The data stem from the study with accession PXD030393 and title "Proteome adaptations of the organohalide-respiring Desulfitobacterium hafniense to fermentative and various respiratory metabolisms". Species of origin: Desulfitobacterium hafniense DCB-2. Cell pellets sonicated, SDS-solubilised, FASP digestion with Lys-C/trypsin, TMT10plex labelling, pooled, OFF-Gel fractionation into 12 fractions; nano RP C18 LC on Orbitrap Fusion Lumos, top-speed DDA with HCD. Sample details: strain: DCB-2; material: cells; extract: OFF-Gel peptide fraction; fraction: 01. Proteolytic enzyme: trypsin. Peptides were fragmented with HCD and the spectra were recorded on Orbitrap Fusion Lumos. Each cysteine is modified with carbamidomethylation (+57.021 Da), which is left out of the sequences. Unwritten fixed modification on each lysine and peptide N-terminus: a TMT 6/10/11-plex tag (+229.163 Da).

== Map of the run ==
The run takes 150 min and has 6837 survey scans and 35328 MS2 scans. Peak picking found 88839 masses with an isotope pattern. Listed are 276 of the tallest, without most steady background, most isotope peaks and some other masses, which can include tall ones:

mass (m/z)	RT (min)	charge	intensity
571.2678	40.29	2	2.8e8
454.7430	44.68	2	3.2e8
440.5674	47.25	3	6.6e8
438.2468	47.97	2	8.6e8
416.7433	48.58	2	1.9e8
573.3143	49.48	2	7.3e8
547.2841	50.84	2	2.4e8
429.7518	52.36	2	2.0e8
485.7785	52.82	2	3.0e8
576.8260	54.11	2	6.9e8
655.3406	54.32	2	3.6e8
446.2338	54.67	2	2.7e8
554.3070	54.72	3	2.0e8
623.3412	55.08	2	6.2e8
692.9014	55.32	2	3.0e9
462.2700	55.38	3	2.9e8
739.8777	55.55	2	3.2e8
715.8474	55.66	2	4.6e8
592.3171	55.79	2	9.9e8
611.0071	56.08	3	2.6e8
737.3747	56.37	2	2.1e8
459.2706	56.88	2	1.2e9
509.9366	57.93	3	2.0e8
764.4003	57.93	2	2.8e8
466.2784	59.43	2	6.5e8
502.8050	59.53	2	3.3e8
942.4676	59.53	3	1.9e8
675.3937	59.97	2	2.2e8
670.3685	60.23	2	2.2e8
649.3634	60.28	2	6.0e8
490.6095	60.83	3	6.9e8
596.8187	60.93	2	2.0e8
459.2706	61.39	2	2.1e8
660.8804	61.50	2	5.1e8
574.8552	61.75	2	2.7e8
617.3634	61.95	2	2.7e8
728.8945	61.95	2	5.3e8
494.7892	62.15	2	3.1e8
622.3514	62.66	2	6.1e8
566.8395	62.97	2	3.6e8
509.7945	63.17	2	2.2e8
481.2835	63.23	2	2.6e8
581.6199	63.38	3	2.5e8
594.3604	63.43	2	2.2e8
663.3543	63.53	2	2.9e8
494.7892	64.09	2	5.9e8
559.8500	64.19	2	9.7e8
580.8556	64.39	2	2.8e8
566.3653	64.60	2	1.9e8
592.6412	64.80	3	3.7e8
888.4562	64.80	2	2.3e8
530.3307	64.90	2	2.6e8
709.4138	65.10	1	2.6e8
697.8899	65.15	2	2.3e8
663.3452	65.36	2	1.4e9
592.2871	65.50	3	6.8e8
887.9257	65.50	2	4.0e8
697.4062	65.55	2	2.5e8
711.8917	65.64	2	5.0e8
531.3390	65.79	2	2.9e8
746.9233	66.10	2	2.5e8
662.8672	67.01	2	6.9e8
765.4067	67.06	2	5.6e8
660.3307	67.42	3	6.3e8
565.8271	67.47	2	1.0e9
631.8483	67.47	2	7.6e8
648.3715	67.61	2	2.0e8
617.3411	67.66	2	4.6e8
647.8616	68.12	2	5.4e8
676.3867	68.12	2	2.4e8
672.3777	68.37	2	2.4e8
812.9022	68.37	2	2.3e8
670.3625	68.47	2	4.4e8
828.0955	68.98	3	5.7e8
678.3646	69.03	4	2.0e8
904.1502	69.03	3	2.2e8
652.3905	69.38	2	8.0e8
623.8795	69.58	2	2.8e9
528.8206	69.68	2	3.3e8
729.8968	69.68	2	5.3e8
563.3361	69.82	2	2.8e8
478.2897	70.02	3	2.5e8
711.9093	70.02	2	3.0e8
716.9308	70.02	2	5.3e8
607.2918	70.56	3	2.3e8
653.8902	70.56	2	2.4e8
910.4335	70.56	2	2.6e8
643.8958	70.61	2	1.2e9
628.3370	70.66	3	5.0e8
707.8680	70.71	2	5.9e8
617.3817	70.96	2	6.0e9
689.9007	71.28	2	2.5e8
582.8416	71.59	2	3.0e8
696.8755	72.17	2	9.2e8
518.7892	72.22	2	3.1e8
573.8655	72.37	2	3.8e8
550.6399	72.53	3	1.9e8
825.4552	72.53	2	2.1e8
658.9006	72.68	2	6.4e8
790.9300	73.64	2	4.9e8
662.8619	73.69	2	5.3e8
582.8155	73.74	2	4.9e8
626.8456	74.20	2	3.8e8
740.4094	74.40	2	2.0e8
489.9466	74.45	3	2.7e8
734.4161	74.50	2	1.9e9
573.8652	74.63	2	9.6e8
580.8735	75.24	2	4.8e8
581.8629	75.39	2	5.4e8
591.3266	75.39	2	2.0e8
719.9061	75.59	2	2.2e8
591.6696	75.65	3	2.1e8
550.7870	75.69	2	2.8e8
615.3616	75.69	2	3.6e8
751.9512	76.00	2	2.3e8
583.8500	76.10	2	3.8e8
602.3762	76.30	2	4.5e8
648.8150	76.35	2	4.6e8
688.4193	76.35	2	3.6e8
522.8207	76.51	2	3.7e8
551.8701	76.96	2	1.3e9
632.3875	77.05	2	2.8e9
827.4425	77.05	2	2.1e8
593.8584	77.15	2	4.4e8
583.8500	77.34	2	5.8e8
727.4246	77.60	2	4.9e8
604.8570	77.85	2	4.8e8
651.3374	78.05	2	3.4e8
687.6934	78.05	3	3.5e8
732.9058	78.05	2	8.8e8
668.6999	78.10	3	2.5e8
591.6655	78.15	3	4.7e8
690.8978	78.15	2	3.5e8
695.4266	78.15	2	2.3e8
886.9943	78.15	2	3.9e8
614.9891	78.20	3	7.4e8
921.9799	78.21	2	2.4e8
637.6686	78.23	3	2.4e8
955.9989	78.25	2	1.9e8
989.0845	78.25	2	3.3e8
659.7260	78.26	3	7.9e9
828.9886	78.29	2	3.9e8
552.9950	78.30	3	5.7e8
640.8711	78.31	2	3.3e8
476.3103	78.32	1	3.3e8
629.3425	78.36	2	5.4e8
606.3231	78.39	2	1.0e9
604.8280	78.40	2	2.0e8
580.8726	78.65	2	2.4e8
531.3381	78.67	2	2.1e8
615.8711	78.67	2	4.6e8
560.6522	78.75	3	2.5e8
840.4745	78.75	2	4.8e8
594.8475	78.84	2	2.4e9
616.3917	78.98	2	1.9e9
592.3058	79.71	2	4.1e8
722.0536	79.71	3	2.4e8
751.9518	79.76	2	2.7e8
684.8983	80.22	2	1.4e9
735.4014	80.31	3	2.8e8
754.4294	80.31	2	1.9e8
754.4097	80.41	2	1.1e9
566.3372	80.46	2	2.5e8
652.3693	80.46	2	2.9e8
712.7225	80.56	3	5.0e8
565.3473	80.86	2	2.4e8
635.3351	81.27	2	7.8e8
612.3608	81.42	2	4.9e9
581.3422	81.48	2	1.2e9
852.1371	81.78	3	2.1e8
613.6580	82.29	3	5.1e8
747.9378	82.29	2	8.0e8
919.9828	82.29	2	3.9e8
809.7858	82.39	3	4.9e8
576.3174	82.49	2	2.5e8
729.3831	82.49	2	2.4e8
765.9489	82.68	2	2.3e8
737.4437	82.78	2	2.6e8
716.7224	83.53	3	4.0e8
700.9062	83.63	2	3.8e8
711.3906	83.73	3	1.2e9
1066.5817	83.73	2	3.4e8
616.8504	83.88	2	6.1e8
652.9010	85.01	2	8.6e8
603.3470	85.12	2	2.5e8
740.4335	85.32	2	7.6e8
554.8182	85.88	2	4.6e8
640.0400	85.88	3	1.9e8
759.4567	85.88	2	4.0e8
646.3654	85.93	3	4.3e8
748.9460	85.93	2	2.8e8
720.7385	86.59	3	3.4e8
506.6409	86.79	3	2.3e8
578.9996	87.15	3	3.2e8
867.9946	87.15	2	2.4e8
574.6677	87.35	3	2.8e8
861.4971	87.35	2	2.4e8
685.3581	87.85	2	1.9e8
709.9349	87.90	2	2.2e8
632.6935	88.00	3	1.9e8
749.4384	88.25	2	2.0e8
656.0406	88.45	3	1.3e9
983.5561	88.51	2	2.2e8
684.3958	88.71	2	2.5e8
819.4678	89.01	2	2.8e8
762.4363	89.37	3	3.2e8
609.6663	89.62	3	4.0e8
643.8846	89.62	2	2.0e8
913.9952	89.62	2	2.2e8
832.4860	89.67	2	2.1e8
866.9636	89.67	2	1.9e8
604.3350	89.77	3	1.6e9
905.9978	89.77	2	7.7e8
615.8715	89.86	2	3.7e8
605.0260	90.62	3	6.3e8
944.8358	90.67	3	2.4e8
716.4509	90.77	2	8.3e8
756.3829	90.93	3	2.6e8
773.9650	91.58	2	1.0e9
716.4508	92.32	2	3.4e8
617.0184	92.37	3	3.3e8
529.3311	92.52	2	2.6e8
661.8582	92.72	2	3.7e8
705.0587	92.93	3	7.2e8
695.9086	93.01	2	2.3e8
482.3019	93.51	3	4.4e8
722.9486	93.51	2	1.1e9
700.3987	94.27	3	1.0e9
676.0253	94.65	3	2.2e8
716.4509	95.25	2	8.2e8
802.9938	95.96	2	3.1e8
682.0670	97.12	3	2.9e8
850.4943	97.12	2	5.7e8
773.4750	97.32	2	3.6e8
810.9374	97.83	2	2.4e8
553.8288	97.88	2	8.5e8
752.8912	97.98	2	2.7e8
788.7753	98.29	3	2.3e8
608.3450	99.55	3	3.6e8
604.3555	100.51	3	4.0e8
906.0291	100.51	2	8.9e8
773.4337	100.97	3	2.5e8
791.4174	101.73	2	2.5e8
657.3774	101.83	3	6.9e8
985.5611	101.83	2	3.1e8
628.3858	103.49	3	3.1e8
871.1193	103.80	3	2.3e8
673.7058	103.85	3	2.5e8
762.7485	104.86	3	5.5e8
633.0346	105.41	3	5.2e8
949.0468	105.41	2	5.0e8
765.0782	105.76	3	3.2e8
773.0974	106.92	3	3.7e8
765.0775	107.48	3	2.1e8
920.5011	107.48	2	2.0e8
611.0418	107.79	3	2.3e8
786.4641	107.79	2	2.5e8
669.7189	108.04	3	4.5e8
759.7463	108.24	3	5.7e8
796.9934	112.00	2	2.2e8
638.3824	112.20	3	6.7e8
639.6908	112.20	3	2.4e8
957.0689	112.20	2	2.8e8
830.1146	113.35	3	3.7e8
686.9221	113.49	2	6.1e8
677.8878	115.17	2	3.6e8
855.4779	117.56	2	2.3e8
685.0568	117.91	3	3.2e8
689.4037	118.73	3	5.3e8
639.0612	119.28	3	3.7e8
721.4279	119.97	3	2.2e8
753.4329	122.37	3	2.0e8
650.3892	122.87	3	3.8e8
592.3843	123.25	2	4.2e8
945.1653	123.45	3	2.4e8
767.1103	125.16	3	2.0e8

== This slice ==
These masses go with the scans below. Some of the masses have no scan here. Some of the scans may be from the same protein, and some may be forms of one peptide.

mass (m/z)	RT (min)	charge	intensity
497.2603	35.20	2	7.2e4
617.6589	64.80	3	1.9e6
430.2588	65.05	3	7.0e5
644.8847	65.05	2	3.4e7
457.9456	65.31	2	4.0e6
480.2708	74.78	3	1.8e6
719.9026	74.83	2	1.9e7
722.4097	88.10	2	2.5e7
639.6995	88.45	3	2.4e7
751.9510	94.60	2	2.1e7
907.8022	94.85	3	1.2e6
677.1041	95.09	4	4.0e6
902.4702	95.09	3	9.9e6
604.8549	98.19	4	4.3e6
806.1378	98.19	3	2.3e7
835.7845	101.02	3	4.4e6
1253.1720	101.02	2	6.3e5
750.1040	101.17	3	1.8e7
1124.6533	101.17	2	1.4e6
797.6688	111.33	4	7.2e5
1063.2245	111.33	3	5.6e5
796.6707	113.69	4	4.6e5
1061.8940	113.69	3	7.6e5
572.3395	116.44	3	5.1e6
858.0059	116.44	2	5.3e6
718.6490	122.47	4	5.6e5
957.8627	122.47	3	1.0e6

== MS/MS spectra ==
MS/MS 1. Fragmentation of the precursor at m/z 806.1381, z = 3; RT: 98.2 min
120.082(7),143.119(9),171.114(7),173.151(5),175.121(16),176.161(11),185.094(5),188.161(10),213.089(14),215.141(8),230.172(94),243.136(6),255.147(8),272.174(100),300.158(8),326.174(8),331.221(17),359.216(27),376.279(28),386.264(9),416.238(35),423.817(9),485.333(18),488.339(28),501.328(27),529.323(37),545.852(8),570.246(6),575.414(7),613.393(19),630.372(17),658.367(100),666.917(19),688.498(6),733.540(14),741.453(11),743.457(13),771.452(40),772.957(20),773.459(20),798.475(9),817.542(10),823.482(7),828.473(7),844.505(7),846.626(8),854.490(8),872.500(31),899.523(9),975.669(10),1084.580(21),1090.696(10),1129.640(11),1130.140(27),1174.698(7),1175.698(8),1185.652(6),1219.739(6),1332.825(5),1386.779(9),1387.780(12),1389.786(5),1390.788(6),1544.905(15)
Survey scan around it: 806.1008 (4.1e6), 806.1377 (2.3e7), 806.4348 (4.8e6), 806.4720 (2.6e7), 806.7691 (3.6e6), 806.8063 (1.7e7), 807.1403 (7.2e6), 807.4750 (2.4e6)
Call: EGIEITPDLEDELKK
Reliability: very strong, 99%
Protein: Acetyl-coenzyme A synthetase (acsA, B8FTY5)
Annotation:
mz,ion
143.119,internal GI-CO
171.114,internal GI
185.094,internal PD-CO
213.089,internal PD
215.141,internal IT
230.172,intact tag
243.136,internal IE
300.158,internal GIE
326.174,internal PDL
331.221,a1
359.216,b1
376.279,y1
416.238,b2
423.817,y3++
488.339,y4++
501.328,a3
529.323,b3
545.852,y5++
570.246,internal PDLED
630.372,a4
658.367,b4
666.917,y7++
733.540,y2
743.457,a5
771.452,b5
772.957,y9++
773.459,y9++ isotope
823.482,y10++
844.505,a6
846.626,y3
854.490,b6-H2O
872.500,b6
975.669,y4
1084.580,b8
1090.696,y5
1219.739,y6
1332.825,y7
1544.905,y9

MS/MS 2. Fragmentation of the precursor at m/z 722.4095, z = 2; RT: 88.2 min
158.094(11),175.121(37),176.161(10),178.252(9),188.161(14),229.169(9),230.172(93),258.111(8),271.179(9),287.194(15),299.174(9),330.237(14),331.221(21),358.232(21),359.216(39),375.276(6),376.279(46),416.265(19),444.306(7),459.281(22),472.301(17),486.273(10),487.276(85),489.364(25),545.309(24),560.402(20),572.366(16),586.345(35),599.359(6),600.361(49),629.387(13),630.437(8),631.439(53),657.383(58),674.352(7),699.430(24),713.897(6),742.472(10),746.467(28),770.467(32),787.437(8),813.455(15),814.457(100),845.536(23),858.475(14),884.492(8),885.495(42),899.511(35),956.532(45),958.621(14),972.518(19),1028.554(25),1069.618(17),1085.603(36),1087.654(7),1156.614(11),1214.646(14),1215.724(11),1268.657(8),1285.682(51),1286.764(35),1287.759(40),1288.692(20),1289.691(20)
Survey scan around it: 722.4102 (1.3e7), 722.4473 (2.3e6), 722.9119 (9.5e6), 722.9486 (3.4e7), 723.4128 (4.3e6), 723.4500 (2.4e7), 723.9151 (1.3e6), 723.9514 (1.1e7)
Call: ELNALEEQLR
Reliability: very strong, 99%
Protein: Chaperone protein ClpB (clpB, B8FXB9)
Annotation:
mz,ion
158.094,y1-NH3
175.121,y1
230.172,intact tag
271.179,y2-NH3
299.174,internal LNA
331.221,a1
359.216,b1
416.265,y3
444.306,a2
472.301,b2
545.309,y4
586.345,b3
629.387,a4
657.383,b4
674.352,y5
713.897,p-NH3++
742.472,a5
770.467,b5
787.437,y6
858.475,y7
899.511,b6
972.518,y8
1028.554,b7
1085.603,y9
1156.614,b8

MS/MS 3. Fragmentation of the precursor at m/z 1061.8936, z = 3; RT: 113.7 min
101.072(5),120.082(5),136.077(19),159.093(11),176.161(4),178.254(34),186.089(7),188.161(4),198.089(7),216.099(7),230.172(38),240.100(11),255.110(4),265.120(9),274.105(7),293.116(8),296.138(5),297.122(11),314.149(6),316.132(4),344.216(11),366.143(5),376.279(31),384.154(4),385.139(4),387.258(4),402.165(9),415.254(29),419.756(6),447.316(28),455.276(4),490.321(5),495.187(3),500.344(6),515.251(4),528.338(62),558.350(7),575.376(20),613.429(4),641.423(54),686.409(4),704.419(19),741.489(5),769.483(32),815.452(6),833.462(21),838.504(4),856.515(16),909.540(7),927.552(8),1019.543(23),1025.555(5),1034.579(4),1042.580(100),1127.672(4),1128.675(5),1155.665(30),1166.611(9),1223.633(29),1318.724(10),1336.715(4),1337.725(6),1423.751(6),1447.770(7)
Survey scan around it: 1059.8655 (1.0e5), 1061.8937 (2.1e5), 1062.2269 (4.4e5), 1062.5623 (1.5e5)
Call: NALIQSADIYEQGQSLGFWEEQAK
Reliability: very strong, 99%
Protein: Acetyl-coenzyme A synthetase (acsA, B8FTY5)
Annotation:
mz,ion
101.072,imm Q
120.082,imm F
136.077,imm Y
159.093,imm W
186.089,internal QG
198.089,internal QS-H2O
216.099,internal QS
230.172,intact tag
265.120,internal YE-CO
274.105,internal SAD
293.116,internal YE
314.149,internal QGQ
316.132,internal WE
344.216,b1
376.279,y1
387.258,a2
402.165,internal QSAD
415.254,b2
447.316,y2
500.344,a3
528.338,b3
558.350,y3-NH3
575.376,y3
613.429,a4
641.423,b4
686.409,y4-H2O
704.419,y4
741.489,a5
769.483,b5
815.452,y5-H2O
833.462,y5
838.504,b6-H2O
856.515,b6
909.540,b7-H2O
927.552,b7
1019.543,y6
1025.555,b8-NH3
1042.580,b8
1127.672,a9
1155.665,b9
1166.611,y7
1223.633,y8
1318.724,b10
1336.715,y9
1337.725,y9 isotope
1423.751,y10
1447.770,b11

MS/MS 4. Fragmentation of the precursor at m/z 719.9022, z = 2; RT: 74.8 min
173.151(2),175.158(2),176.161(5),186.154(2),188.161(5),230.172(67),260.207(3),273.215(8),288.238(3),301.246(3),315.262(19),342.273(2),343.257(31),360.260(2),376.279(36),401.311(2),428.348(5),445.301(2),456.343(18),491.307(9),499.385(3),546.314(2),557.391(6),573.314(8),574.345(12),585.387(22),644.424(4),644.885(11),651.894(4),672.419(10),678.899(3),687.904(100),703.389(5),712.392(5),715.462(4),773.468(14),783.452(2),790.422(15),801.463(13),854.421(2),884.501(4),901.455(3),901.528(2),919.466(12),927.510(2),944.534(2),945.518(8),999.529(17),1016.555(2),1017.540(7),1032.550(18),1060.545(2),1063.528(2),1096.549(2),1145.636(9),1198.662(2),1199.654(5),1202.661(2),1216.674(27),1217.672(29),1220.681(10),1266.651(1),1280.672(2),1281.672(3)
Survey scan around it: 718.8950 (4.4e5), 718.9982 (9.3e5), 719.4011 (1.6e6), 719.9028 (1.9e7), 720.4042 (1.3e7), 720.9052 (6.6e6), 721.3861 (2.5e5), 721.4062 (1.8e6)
Call: LLESEM[Oxidation]DK
Reliability: very strong, 99%
Protein: Chaperone protein ClpB (clpB, B8FXB9)
Annotation:
mz,ion
230.172,intact tag
315.262,a1
343.257,b1
376.279,y1
428.348,a2
456.343,b2
491.307,y2
557.391,a3
574.345,y3-CH4SO
585.387,b3
644.424,a4
672.419,b4
687.904,p-CH4SO++
703.389,y4-CH4SO
773.468,a5
783.452,b5-H2O
790.422,y5-CH4SO
801.463,b5
854.421,y5
884.501,b6-CH4SO
919.466,y6-CH4SO
999.529,b7-CH4SO
1032.550,y7-CH4SO
1063.528,b7
1096.549,y7

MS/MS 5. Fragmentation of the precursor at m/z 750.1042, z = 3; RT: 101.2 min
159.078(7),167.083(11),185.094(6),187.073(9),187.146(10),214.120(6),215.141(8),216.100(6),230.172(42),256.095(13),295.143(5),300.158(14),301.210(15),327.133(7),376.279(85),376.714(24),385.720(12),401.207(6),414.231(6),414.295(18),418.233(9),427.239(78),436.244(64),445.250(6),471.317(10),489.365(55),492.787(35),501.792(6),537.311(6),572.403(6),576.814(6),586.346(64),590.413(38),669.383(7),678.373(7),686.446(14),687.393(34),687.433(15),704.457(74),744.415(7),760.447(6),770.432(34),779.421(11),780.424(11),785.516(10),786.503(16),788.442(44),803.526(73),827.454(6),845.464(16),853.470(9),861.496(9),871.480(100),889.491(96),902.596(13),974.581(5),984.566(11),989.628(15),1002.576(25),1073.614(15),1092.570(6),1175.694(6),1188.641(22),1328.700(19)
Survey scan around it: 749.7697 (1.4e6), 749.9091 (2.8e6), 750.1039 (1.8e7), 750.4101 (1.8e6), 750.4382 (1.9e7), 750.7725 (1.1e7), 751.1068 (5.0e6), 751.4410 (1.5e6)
Call: AIGDTTTLADASVVNTLK
Reliability: very strong, 99%
Protein: Acetyl-coenzyme A synthetase (acsA, B8FTY5)
Annotation:
mz,ion
159.078,internal AS
187.073,internal AD
187.146,internal TL-CO
214.120,internal VN
215.141,internal TL
216.100,internal NT
230.172,intact tag
300.158,internal LAD
301.210,b1
376.279,y1
401.207,internal TLAD
414.295,b2
471.317,b3
489.365,y2
572.403,y3-H2O
586.346,b4
590.413,y3
669.383,b5-H2O
686.446,y4-H2O
687.393,b5
687.433,y4-NH3
704.457,y4
760.447,a6
770.432,b6-H2O
785.516,y5-H2O
786.503,y5-NH3
788.442,b6
803.526,y5
861.496,a7
871.480,b7-H2O
889.491,b7
902.596,y6
974.581,a8
984.566,b8-H2O
989.628,y7
1002.576,b8
1073.614,b9
1175.694,y9
1188.641,b10
1328.700,b12-H2O

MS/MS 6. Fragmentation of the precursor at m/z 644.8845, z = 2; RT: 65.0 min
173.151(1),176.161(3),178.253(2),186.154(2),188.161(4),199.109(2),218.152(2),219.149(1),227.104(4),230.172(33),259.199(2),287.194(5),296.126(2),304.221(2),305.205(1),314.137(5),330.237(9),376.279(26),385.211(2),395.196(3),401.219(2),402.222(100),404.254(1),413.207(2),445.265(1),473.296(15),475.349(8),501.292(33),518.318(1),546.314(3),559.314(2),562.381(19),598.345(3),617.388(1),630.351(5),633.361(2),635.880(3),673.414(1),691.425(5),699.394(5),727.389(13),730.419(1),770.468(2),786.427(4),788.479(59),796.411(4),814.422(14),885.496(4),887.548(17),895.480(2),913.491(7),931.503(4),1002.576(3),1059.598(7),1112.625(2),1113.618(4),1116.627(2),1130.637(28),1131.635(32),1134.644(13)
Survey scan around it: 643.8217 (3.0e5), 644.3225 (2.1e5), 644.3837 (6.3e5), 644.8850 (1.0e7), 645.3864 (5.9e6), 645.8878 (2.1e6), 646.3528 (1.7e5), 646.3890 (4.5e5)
Call: GDVPESVK
Reliability: very strong, 99%
Protein: Chaperone protein ClpB (clpB, B8FXB9)
Annotation:
mz,ion
199.109,internal PE-CO
227.104,internal PE
230.172,intact tag
259.199,a1
287.194,b1
296.126,internal PES-H2O
314.137,internal PES
376.279,y1
402.222,b2
413.207,internal VPES
473.296,a3
475.349,y2
501.292,b3
562.381,y3
598.345,b4
635.880,p-H2O++
673.414,y4-H2O
691.425,y4
699.394,a5
727.389,b5
770.468,y5-H2O
786.427,a6
788.479,y5
796.411,b6-H2O
814.422,b6
885.496,a7
887.548,y6
895.480,b7-H2O
913.491,b7
1002.576,y7

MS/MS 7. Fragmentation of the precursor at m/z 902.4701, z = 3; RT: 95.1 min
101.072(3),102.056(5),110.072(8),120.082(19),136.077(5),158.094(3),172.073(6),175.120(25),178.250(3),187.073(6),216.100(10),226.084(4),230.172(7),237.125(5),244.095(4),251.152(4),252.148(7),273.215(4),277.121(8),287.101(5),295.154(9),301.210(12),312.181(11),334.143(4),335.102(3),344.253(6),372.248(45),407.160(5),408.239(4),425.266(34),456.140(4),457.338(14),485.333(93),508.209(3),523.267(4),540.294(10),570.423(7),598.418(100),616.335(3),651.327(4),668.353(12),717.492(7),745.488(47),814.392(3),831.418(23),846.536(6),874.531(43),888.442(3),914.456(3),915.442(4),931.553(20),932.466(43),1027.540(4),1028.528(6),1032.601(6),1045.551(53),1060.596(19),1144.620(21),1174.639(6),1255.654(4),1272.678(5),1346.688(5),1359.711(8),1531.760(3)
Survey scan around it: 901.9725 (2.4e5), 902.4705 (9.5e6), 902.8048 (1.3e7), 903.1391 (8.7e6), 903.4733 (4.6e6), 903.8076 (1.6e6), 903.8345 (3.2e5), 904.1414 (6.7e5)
Call: AAIIFEGENGDSQVLTYQDLHR
Reliability: very strong, 99%
Protein: Acetyl-coenzyme A synthetase (acsA, B8FTY5)
Annotation:
mz,ion
101.072,imm Q
102.056,imm E
110.072,imm H
120.082,imm F
136.077,imm Y
158.094,y1-NH3
172.073,internal NG
175.120,y1
187.073,internal EG
216.100,internal SQ
226.084,internal EN-H2O
230.172,intact tag
244.095,internal EN
251.152,internal LH
273.215,a1
277.121,internal FE
287.101,internal NGD
295.154,y2-NH3
301.210,b1
312.181,y2
334.143,internal FEG
344.253,a2
372.248,b2
407.160,internal YQD
408.239,y3-NH3
425.266,y3
457.338,a3
485.333,b3
508.209,internal TYQD
523.267,y4-NH3
540.294,y4
570.423,a4
598.418,b4
651.327,y5-NH3
668.353,y5
717.492,a5
745.488,b5
814.392,y6-NH3
831.418,y6
846.536,a6
874.531,b6
914.456,y7-H2O
915.442,y7-NH3
931.553,b7
932.466,y7
1027.540,y8-H2O
1028.528,y8-NH3
1032.601,a8
1045.551,y8
1060.596,b8
1144.620,y9
1174.639,b9
1255.654,y10-NH3
1272.678,y10
1346.688,b11
1359.711,y11
1531.760,y13

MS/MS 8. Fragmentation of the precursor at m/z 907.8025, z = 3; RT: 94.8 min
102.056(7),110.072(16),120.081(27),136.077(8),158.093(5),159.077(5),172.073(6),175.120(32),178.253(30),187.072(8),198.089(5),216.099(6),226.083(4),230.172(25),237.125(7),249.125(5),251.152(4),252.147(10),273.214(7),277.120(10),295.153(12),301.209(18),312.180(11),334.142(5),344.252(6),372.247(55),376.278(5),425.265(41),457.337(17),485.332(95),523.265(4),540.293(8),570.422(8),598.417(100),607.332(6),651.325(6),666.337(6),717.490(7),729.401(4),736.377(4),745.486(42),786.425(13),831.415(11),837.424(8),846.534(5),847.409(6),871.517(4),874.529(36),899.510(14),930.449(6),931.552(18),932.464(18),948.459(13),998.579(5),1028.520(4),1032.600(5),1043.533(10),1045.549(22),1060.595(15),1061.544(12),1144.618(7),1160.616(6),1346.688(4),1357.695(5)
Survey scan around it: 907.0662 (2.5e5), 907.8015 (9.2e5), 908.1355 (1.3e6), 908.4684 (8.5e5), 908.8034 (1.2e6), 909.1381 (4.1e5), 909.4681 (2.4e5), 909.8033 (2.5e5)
Call: no reliable match

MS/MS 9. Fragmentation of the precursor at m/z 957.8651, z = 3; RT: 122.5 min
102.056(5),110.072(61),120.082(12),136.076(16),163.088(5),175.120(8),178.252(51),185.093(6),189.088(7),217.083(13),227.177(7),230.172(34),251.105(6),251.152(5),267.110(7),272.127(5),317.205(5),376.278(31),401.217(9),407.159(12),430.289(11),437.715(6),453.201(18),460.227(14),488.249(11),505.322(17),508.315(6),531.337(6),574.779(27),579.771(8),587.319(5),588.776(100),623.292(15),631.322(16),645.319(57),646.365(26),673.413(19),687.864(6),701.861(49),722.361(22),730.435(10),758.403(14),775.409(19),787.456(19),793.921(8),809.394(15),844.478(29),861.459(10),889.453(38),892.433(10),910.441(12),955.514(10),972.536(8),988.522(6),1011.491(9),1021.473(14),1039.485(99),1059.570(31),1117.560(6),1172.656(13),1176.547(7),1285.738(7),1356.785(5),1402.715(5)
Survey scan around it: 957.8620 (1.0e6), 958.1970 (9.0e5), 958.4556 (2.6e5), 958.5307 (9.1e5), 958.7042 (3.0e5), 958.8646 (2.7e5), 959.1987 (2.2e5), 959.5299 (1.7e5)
Call: DDYVSTEHLLLAILSQGGGPAEK
Reliability: very strong, 99%
Protein: Chaperone protein ClpB (clpB, B8FXB9)
Annotation:
mz,ion
102.056,imm E
110.072,imm H
136.076,imm Y
189.088,internal ST
227.177,internal LL
230.172,intact tag
251.152,internal HL
267.110,internal EH
317.205,a1
376.278,y1
460.227,b2
505.322,y2
579.771,b8-H2O++
588.776,b8++
623.292,b3
645.319,b9++
673.413,y4
701.861,b10++
722.361,b4
730.435,y5
758.403,b11++
787.456,y6
793.921,b12++
809.394,b5
844.478,y7
892.433,b6-H2O
910.441,b6
955.514,y8-NH3
972.536,y8
1011.491,a7
1021.473,b7-H2O
1039.485,b7
1059.570,y9
1172.656,y10
1176.547,b8
1285.738,y11
1356.785,y12
1402.715,b10

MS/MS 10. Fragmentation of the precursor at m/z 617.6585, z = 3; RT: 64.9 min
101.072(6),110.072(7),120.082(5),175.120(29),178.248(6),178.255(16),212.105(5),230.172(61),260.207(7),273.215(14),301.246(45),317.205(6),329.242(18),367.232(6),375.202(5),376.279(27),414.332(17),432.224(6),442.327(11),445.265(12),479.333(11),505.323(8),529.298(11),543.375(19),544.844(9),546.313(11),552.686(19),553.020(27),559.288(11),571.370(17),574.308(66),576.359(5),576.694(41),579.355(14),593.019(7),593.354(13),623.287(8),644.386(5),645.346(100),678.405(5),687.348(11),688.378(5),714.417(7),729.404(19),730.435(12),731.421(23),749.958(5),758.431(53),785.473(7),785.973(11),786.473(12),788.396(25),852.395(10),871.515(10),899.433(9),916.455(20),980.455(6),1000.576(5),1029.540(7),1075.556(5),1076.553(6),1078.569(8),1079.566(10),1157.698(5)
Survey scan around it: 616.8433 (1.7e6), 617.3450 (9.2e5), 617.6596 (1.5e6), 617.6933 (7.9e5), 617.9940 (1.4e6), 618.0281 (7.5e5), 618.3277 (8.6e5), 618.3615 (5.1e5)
Call: SQEAIIQTQTM[Oxidation]AER
Reliability: very strong, 99%
Protein: Chaperone protein ClpB (clpB, B8FXB9)
Annotation:
mz,ion
101.072,imm Q
175.120,y1
230.172,intact tag
317.205,b1
375.202,y3
445.265,b2
546.313,a3
559.288,y5-CH4SO
574.308,b3
623.287,y5
645.346,b4
687.348,y6-CH4SO
730.435,a5
758.431,b5
788.396,y7-CH4SO
852.395,y7
871.515,b6
916.455,y8-CH4SO
980.455,y8
1029.540,y9-CH4SO

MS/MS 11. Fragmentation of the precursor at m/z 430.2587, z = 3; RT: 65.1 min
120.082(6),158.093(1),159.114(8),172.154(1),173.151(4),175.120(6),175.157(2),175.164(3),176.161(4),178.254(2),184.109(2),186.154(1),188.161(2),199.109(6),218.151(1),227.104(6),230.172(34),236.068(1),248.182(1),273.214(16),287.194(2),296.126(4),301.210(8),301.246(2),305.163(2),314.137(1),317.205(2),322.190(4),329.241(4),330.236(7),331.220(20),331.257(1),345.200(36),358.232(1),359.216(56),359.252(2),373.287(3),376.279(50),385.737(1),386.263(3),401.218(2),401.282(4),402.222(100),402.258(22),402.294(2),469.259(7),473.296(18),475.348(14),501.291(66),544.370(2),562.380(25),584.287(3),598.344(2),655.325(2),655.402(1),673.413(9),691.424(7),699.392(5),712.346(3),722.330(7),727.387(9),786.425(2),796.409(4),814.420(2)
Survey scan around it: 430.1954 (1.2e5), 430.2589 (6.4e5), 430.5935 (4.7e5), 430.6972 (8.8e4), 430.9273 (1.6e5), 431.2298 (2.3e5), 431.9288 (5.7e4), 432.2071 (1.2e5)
The same neutral mass as scan 6, in a different charge state and at about the same time. The peaks in common include scan 6's b3, b4, b5, b6, y1, y2, y3 and y4.
Call: GDVPESVK
Reliability: very strong, 99%
Protein: Chaperone protein ClpB (clpB, B8FXB9)
Annotation:
mz,ion
199.109,internal PE-CO
227.104,internal PE
230.172,intact tag
287.194,b1
296.126,internal PES-H2O
314.137,internal PES
359.252,y1-NH3
376.279,y1
385.737,y5-H2O++
402.222,b2
473.296,a3
475.348,y2
501.291,b3
544.370,y3-H2O
562.380,y3
598.344,b4
673.413,y4-H2O
691.424,y4
699.392,a5
727.387,b5
786.425,a6
796.409,b6-H2O
814.420,b6

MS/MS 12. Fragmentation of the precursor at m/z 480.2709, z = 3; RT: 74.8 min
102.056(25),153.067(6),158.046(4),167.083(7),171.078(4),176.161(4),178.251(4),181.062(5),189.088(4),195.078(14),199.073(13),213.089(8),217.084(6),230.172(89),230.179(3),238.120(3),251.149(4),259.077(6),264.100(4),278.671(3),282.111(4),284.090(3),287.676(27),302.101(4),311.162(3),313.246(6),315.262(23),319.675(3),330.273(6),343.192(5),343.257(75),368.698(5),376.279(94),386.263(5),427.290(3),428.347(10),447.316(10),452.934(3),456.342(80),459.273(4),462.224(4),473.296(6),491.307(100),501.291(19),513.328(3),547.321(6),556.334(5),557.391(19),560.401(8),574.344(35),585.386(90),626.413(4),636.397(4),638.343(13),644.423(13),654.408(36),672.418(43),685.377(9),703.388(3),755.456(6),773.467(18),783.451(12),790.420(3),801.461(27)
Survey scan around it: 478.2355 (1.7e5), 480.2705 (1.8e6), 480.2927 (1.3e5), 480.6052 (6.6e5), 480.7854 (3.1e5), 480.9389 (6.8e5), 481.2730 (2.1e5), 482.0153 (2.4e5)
The same neutral mass as scan 4, in a different charge state and at about the same time. Recurring here: that scan's b1, b2, b3, b4, b5, y1 and y2.
Call: LLESEM[Oxidation]DK
Reliability: very strong, 99%
Protein: Chaperone protein ClpB (clpB, B8FXB9)
Annotation:
mz,ion
102.056,imm E
189.088,internal ES-CO
199.073,internal ES-H2O
217.084,internal ES
230.172,intact tag
287.676,y3-CH4SO++
311.162,y3-NH3++
315.262,a1
319.675,y3++
343.257,b1
376.279,y1
428.347,a2
456.342,b2
473.296,y2-H2O
491.307,y2
557.391,a3
574.344,y3-CH4SO
585.386,b3
638.343,y3
644.423,a4
654.408,b4-H2O
672.418,b4
703.388,y4-CH4SO
773.467,a5
783.451,b5-H2O
790.420,y5-CH4SO
801.461,b5

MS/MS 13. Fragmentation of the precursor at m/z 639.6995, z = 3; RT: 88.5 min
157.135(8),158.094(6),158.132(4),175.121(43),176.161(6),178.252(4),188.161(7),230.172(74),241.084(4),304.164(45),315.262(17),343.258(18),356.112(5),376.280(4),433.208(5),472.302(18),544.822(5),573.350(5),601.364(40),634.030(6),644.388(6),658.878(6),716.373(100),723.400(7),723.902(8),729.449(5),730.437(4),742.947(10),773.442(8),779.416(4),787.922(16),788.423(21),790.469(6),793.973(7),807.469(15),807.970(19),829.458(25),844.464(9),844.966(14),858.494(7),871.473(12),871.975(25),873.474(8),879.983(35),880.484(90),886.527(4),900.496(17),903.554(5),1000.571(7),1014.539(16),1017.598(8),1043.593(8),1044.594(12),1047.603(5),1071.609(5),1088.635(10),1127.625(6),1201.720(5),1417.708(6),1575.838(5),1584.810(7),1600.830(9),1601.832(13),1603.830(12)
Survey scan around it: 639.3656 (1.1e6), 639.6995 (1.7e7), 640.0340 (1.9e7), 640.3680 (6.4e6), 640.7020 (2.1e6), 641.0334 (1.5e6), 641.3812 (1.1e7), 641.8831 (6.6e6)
Call: IEEDLANLKEER
Reliability: very strong, 99%
Protein: Chaperone protein ClpB (clpB, B8FXB9)
Annotation:
mz,ion
158.094,y1-NH3
175.121,y1
230.172,intact tag
304.164,y2
315.262,a1
343.258,b1
433.208,y3
472.302,b2
544.822,y7++
573.350,a3
601.364,y8++
634.030,p-NH3+++
658.878,y9++
716.373,b4
723.400,y10++
723.902,y10++ isotope
742.947,b9++
773.442,y4-NH3
779.416,y11-NH3++
787.922,y11++
788.423,y11++ isotope
790.469,y4
807.469,b10++
807.970,b10++ isotope
829.458,b5
886.527,y5-NH3
900.496,b6
903.554,y5
1000.571,y6-NH3
1014.539,b7
1017.598,y6
1071.609,y7-NH3
1088.635,y7
1127.625,b8
1201.720,y8

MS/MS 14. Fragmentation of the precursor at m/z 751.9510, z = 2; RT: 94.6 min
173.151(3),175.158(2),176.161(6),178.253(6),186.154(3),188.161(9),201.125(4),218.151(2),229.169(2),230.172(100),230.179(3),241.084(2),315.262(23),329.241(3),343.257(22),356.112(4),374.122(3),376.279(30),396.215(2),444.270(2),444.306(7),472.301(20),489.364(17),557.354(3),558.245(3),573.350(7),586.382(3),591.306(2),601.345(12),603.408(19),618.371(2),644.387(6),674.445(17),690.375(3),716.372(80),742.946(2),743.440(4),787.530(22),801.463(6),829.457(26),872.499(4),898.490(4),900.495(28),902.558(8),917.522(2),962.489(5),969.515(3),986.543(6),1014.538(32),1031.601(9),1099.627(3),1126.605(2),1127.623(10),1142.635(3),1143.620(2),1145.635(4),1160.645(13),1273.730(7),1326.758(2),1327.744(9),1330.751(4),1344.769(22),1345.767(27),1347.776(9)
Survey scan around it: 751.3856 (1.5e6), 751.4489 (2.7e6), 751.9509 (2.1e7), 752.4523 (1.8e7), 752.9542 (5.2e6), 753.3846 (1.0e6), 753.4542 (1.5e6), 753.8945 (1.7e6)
Against scan 13, the neutral mass is about 414.19 Da lighter. Recurring here: scan 13's b1, b2, b4, b5, b6, b7 and b8. Moved by the same mass: scan 13's y4 to 376.279 (y1 here), y5 to 489.364 (y2 here), y6 to 603.408 (y3 here), y7 to 674.445 (y4 here), y8 to 787.530 (y5 here).
Call: IEEDLANLK
Reliability: very strong, 99%
Protein: Chaperone protein ClpB (clpB, B8FXB9)
Annotation:
mz,ion
230.172,intact tag
315.262,a1
343.257,b1
356.112,internal EED-H2O
374.122,internal EED
376.279,y1
444.306,a2
472.301,b2
489.364,y2
573.350,a3
586.382,y3-NH3
601.345,b3
603.408,y3
674.445,y4
716.372,b4
742.946,p-H2O++
743.440,p-NH3++
787.530,y5
801.463,a5
829.457,b5
872.499,a6
900.495,b6
902.558,y6
986.543,a7
1014.538,b7
1031.601,y7
1099.627,a8
1127.623,b8
1142.635,y8-H2O
1143.620,y8-NH3
1160.645,y8

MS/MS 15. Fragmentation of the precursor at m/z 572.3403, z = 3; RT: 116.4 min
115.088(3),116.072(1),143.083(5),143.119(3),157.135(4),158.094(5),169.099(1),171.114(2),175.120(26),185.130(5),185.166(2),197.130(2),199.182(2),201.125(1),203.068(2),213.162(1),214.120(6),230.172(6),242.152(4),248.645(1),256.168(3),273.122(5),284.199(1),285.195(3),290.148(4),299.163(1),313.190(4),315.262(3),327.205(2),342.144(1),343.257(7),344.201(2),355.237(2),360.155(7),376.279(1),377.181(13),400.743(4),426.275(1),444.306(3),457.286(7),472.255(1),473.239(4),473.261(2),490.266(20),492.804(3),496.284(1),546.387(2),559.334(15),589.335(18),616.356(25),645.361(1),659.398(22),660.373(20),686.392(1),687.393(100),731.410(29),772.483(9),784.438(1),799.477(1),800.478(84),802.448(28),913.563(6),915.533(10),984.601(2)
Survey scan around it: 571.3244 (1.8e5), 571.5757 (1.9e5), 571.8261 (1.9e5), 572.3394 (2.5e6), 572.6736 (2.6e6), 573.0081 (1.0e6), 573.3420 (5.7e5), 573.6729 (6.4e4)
Call: ITDGAIIAAAVLSDR
Reliability: very strong, 99%
Protein: Chaperone protein ClpB (clpB, B8FXB9)
Annotation:
mz,ion
115.088,internal AA-CO
143.083,internal AA
143.119,internal AV-CO
157.135,internal AI-CO
158.094,y1-NH3
171.114,internal AV
175.120,y1
185.130,internal AI
185.166,internal VL-CO
201.125,internal LS
203.068,internal SD
213.162,internal VL
214.120,internal AAA
230.172,intact tag
242.152,internal GAI
256.168,internal IAA
273.122,y2-NH3
284.199,internal AVL
290.148,y2
313.190,internal AAAV
315.262,a1
327.205,internal IAAA
343.257,b1
355.237,internal GAII
360.155,y3-NH3
377.181,y3
444.306,b2
472.255,y4-H2O
473.239,y4-NH3
490.266,y4
559.334,b3
589.335,y5
616.356,b4
659.398,a5
660.373,y6
687.393,b5
731.410,y7
772.483,a6
784.438,y8-H2O
800.478,b6
802.448,y8
913.563,b7
915.533,y9
984.601,b8

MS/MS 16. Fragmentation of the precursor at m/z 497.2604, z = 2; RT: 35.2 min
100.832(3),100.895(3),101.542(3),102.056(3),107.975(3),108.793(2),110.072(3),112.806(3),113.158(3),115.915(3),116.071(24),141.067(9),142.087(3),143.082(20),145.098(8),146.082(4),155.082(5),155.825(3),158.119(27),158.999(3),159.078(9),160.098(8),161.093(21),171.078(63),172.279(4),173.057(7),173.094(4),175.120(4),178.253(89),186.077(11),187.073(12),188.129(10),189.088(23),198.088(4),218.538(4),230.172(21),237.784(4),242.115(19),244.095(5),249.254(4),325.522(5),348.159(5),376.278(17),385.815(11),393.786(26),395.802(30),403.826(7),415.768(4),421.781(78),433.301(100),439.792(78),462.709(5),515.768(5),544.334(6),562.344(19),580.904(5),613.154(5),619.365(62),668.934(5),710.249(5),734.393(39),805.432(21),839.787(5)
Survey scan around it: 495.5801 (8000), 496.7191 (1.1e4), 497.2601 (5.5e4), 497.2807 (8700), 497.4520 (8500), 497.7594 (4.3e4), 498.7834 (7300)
Call: no confident match

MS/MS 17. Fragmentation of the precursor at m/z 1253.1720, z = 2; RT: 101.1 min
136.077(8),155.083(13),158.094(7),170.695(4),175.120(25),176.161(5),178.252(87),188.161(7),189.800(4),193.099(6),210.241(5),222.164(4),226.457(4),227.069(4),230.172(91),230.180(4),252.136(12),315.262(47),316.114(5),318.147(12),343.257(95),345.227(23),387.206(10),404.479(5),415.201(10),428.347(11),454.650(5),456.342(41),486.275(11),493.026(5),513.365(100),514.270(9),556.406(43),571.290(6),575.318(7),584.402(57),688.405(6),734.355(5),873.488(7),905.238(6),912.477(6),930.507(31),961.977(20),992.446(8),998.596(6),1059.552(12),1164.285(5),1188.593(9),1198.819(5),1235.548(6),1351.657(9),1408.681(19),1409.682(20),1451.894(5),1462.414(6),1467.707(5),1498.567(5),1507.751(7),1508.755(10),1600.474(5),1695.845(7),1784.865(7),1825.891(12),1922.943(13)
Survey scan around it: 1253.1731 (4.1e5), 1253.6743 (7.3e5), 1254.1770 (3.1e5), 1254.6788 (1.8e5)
Call: LIGAPPGYVGYEEGGQLTEAVR
Reliability: very strong, 99%
Protein: Chaperone protein ClpB (clpB, B8FXB9)
Annotation:
mz,ion
136.077,imm Y
155.083,internal PG
158.094,y1-NH3
175.120,y1
230.172,intact tag
252.136,internal PPG
315.262,a1
316.114,internal EEG
318.147,internal PGY
343.257,b1
345.227,y3
415.201,internal PPGY
428.347,a2
456.342,b2
513.365,b3
514.270,internal PPGYV
556.406,a4
571.290,internal PPGYVG
575.318,y5
584.402,b4
688.405,y6
873.488,y8
930.507,y9
998.596,b8
1059.552,y10
1188.593,y11
1351.657,y12
1408.681,y13
1409.682,y13 isotope
1507.751,y14
1508.755,y14 isotope

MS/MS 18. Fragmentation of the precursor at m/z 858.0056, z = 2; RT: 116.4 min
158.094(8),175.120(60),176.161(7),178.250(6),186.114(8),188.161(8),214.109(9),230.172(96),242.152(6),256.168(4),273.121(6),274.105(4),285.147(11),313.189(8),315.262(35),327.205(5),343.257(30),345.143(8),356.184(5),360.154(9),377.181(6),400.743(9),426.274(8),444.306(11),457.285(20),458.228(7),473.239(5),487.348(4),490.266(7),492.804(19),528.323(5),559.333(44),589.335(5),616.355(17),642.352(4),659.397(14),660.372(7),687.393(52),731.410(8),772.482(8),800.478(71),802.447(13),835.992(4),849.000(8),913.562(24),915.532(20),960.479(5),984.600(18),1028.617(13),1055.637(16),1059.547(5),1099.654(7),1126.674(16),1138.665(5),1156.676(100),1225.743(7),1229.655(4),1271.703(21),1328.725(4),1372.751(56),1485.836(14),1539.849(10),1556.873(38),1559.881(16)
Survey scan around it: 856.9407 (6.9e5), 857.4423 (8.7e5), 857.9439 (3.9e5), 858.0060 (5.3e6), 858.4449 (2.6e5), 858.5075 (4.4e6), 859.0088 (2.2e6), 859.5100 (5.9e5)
Same neutral mass as scan 15, in a different charge state and at about the same time. Recurring here: that scan's y1, y3, y4, y5, y6, y7, y8 and y9.
Call: ITDGAIIAAAVLSDR
Reliability: very strong, 99%
Protein: Chaperone protein ClpB (clpB, B8FXB9)
Annotation:
mz,ion
158.094,y1-NH3
175.120,y1
230.172,intact tag
242.152,internal GAI
256.168,internal IAA
273.121,y2-NH3
274.105,internal TDG
313.189,internal AAAV
315.262,a1
327.205,internal IAAA
343.257,b1
345.143,internal TDGA
360.154,y3-NH3
377.181,y3
444.306,b2
473.239,y4-NH3
490.266,y4
559.333,b3
589.335,y5
616.355,b4
659.397,a5
660.372,y6
687.393,b5
731.410,y7
772.482,a6
800.478,b6
802.447,y8
849.000,p-H2O++
913.562,b7
915.532,y9
984.600,b8
1028.617,y10
1055.637,b9
1099.654,y11
1126.674,b10
1138.665,y12-H2O
1156.676,y12
1225.743,b11
1271.703,y13
1372.751,y14

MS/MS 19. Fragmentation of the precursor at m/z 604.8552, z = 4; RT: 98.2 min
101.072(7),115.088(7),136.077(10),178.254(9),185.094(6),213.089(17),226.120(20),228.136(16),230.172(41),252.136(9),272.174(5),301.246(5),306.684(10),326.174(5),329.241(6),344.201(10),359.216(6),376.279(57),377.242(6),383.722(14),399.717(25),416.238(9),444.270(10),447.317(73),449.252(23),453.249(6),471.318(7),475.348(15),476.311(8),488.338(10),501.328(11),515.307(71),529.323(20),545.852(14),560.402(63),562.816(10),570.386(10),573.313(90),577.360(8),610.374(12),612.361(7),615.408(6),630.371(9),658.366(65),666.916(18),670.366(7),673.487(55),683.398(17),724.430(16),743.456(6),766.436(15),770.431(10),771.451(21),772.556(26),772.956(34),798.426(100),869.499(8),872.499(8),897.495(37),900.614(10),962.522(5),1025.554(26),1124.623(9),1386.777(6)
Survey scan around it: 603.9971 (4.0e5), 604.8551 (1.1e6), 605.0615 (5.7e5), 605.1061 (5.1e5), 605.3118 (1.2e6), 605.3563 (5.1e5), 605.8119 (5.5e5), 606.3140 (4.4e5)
The same neutral mass as scan 1, at another charge and at about the same time. Recurring here: scan 1's b4, b5, b6, y1, y4++, y5++, y7++ and y9++.
Call: EGIEITPDLEDELKK
Reliability: very strong, 99%
Protein: Acetyl-coenzyme A synthetase (acsA, B8FTY5)
Annotation:
mz,ion
230.172,intact tag
326.174,internal PDL
359.216,b1
376.279,y1
416.238,b2
488.338,y4++
501.328,a3
529.323,b3
545.852,y5++
610.374,y6++
630.371,a4
658.366,b4
666.916,y7++
724.430,y8++
743.456,a5
771.451,b5
772.956,y9++
872.499,b6

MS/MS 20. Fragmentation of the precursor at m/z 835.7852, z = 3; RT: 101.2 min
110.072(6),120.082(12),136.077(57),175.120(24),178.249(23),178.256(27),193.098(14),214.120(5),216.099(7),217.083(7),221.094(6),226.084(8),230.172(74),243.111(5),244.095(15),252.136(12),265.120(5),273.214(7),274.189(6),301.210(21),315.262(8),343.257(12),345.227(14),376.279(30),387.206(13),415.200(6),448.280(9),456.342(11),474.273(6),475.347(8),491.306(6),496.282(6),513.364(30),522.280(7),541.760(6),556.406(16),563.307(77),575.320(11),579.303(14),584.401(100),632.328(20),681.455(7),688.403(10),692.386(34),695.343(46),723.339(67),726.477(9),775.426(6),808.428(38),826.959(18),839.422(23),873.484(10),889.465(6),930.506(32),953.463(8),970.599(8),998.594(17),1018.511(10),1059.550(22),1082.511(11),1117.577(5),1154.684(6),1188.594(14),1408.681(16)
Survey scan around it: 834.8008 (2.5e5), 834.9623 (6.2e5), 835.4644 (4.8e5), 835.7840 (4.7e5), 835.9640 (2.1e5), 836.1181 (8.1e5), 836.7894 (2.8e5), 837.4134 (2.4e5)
Same neutral mass as scan 17, at another charge and at about the same time. Shared peaks include scan 17's y3, y5, y6, y8, y9, y10, y11 and y13.
Call: LIGAPPGYVGYEEGGQLTEAVR
Reliability: very strong, 99%
Protein: Chaperone protein ClpB (clpB, B8FXB9)
Annotation:
mz,ion
136.077,imm Y
175.120,y1
226.084,internal EGG-H2O
230.172,intact tag
243.111,internal GGQ
244.095,internal EGG
252.136,internal PPG
274.189,y2
315.262,a1
343.257,b1
345.227,y3
415.200,internal PPGY
456.342,b2
474.273,y4
513.364,b3
556.406,a4
575.320,y5
584.401,b4
681.455,b5
688.403,y6
873.484,y8
930.506,y9
970.599,a8
998.594,b8
1059.550,y10
1154.684,b10
1188.594,y11
1408.681,y13

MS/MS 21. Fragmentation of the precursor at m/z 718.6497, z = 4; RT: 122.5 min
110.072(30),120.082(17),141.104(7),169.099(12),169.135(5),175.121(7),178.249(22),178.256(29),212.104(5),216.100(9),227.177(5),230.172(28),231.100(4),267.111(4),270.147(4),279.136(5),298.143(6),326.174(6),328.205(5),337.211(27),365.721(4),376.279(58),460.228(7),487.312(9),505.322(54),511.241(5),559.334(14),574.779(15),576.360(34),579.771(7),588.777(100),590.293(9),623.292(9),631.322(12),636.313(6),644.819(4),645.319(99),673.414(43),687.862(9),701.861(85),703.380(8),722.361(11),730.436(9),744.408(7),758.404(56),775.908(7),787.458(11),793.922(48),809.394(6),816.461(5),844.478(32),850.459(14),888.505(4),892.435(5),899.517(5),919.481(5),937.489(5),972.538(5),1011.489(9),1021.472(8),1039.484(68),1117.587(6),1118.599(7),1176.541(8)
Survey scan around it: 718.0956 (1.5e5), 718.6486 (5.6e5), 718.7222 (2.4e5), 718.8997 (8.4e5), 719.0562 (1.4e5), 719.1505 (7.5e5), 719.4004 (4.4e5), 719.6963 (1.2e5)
The same neutral mass as scan 9, in a different charge state and at about the same time. The peaks in common include that scan's b12++, y1, y2, y4, y5, y6, y7 and y8.
Call: DDYVSTEHLLLAILSQGGGPAEK
Reliability: very strong, 99%
Protein: Chaperone protein ClpB (clpB, B8FXB9)
Annotation:
mz,ion
110.072,imm H
141.104,internal PA-CO
169.099,internal PA
212.104,internal GGP
216.100,internal SQ
227.177,internal LL
230.172,intact tag
231.100,internal TE
267.111,internal EH
298.143,internal PAE
328.205,y4-H2O++
337.211,y4++
365.721,y5++
376.279,y1
460.228,b2
487.312,y2-H2O
505.322,y2
559.334,y3-NH3
576.360,y3
579.771,b8-H2O++
588.777,b8++
623.292,b3
636.313,b9-H2O++
645.319,b9++
673.414,y4
701.861,b10++
722.361,b4
730.436,y5
758.404,b11++
787.458,y6
793.922,b12++
809.394,b5
844.478,y7
850.459,b13++
892.435,b6-H2O
972.538,y8
1011.489,a7
1021.472,b7-H2O
1039.484,b7
1176.541,b8

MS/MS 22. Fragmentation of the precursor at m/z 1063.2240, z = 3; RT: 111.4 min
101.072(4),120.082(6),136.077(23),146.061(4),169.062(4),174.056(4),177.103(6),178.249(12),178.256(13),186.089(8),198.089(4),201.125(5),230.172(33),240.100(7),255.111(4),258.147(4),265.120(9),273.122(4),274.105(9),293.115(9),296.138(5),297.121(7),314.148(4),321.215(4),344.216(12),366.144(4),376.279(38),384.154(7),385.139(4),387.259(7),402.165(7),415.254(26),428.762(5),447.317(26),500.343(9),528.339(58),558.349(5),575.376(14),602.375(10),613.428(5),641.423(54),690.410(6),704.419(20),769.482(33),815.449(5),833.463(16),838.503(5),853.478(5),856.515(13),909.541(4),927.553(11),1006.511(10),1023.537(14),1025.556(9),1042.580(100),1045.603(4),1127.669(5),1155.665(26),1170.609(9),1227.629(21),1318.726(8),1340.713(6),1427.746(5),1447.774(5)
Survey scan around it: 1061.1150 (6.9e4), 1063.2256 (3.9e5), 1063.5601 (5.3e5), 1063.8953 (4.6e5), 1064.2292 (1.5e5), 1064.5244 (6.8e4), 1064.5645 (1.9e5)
Relative to scan 3, the neutral mass is about 3.99 Da heavier. Shared peaks include that scan's b9, b10, b11, y1, y2, y3, y4 and y5. Shifted by that mass: scan 3's y6 to 1023.537, y7 to 1170.609, y8 to 1227.629, y9 to 1340.713, y10 to 1427.746.
Call: NALIQSADIYEQGQSLGFW[Trp->Kynurenin]EEQAK
Reliability: strong, 90%
Protein: Acetyl-coenzyme A synthetase (acsA, B8FTY5)
Annotation:
mz,ion
101.072,imm Q
120.082,imm F
136.077,imm Y
186.089,internal QG
201.125,internal SL
230.172,intact tag
255.111,internal GQS-H2O
258.147,internal SLG
265.120,internal YE-CO
273.122,internal GQS
274.105,internal SAD
293.115,internal YE
314.148,internal QGQ
344.216,b1
376.279,y1
387.259,a2
402.165,internal QSAD
415.254,b2
447.317,y2
500.343,a3
528.339,b3
558.349,y3-NH3
575.376,y3
613.428,a4
641.423,b4
704.419,y4
769.482,b5
815.449,y5-H2O
833.463,y5
838.503,b6-H2O
856.515,b6
909.541,b7-H2O
927.553,b7
1006.511,y6-NH3
1023.537,y6
1025.556,b8-NH3
1042.580,b8
1127.669,a9
1155.665,b9
1170.609,y7
1227.629,y8
1318.726,b10
1340.713,y9
1427.746,y10
1447.774,b11

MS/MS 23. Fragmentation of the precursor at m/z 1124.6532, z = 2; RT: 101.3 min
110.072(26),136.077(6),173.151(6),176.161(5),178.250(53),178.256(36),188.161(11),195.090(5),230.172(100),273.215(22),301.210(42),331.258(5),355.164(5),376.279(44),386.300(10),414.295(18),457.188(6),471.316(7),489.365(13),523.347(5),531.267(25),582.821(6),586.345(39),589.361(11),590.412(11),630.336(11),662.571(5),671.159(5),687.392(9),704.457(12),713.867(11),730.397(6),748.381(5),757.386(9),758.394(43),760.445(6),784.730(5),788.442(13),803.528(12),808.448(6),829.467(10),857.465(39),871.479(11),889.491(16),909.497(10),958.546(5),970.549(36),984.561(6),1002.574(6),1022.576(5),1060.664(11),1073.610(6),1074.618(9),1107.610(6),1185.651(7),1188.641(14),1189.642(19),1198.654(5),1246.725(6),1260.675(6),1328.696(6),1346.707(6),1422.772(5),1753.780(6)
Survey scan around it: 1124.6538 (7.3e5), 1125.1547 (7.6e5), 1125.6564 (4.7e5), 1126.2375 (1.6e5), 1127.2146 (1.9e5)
Same neutral mass as scan 5, in a different charge state and at about the same time. Recurring here: that scan's b8, b9, b10, y1, y2, y3, y4 and y5.
Call: AIGDTTTLADASVVNTLK
Reliability: very strong, 99%
Protein: Acetyl-coenzyme A synthetase (acsA, B8FTY5)
Annotation:
mz,ion
230.172,intact tag
273.215,a1
301.210,b1
376.279,y1
386.300,a2
414.295,b2
471.316,b3
489.365,y2
586.345,b4
590.412,y3
687.392,b5
704.457,y4
760.445,a6
788.442,b6
803.528,y5
871.479,b7-H2O
889.491,b7
909.497,y16-NH3++
984.561,b8-H2O
1002.574,b8
1060.664,y8
1073.610,b9
1188.641,b10
1189.642,b10 isotope
1246.725,y10
1328.696,b12-H2O
1346.707,b12

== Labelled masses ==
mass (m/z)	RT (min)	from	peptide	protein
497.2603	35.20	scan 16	unassigned	-
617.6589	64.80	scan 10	SQEAIIQTQTM[Oxidation]AER	clpB
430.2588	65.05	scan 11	GDVPESVK	clpB
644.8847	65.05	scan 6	GDVPESVK	clpB
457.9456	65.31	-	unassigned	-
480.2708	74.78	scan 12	LLESEM[Oxidation]DK	clpB
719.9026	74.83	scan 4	LLESEM[Oxidation]DK	clpB
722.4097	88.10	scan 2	ELNALEEQLR	clpB
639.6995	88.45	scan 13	IEEDLANLKEER	clpB
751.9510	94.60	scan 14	IEEDLANLK	clpB
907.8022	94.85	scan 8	unassigned	-
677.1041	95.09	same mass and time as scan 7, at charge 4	AAIIFEGENGDSQVLTYQDLHR	acsA
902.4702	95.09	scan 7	AAIIFEGENGDSQVLTYQDLHR	acsA
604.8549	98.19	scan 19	EGIEITPDLEDELKK	acsA
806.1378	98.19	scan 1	EGIEITPDLEDELKK	acsA
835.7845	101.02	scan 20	LIGAPPGYVGYEEGGQLTEAVR	clpB
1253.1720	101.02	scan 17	LIGAPPGYVGYEEGGQLTEAVR	clpB
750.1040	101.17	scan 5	AIGDTTTLADASVVNTLK	acsA
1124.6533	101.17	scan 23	AIGDTTTLADASVVNTLK	acsA
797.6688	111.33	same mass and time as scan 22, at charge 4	NALIQSADIYEQGQSLGFW[Trp->Kynurenin]EEQAK	acsA
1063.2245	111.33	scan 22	NALIQSADIYEQGQSLGFW[Trp->Kynurenin]EEQAK	acsA
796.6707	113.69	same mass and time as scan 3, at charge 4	NALIQSADIYEQGQSLGFWEEQAK	acsA
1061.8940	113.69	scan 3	NALIQSADIYEQGQSLGFWEEQAK	acsA
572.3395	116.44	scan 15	ITDGAIIAAAVLSDR	clpB
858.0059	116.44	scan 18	ITDGAIIAAAVLSDR	clpB
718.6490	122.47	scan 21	DDYVSTEHLLLAILSQGGGPAEK	clpB
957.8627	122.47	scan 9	DDYVSTEHLLLAILSQGGGPAEK	clpB

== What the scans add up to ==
- Scans 1, 3, 5, 7, 19, 22 and 23: 4 peptides of Acetyl-coenzyme A synthetase (acsA, B8FTY5). These scans cover residues 25-48, 94-115, 565-579 and 621-638 of its 643 residues.
- Scans 2, 4, 6, 9, 10, 11, 12, 13, 14, 15, 17, 18, 20 and 21: 9 peptides of Chaperone protein ClpB (clpB, B8FXB9). These scans cover residues 12-25, 105-127, 229-236, 367-381, 446-457, 514-523, 554-561 and 649-670 of its 864 residues.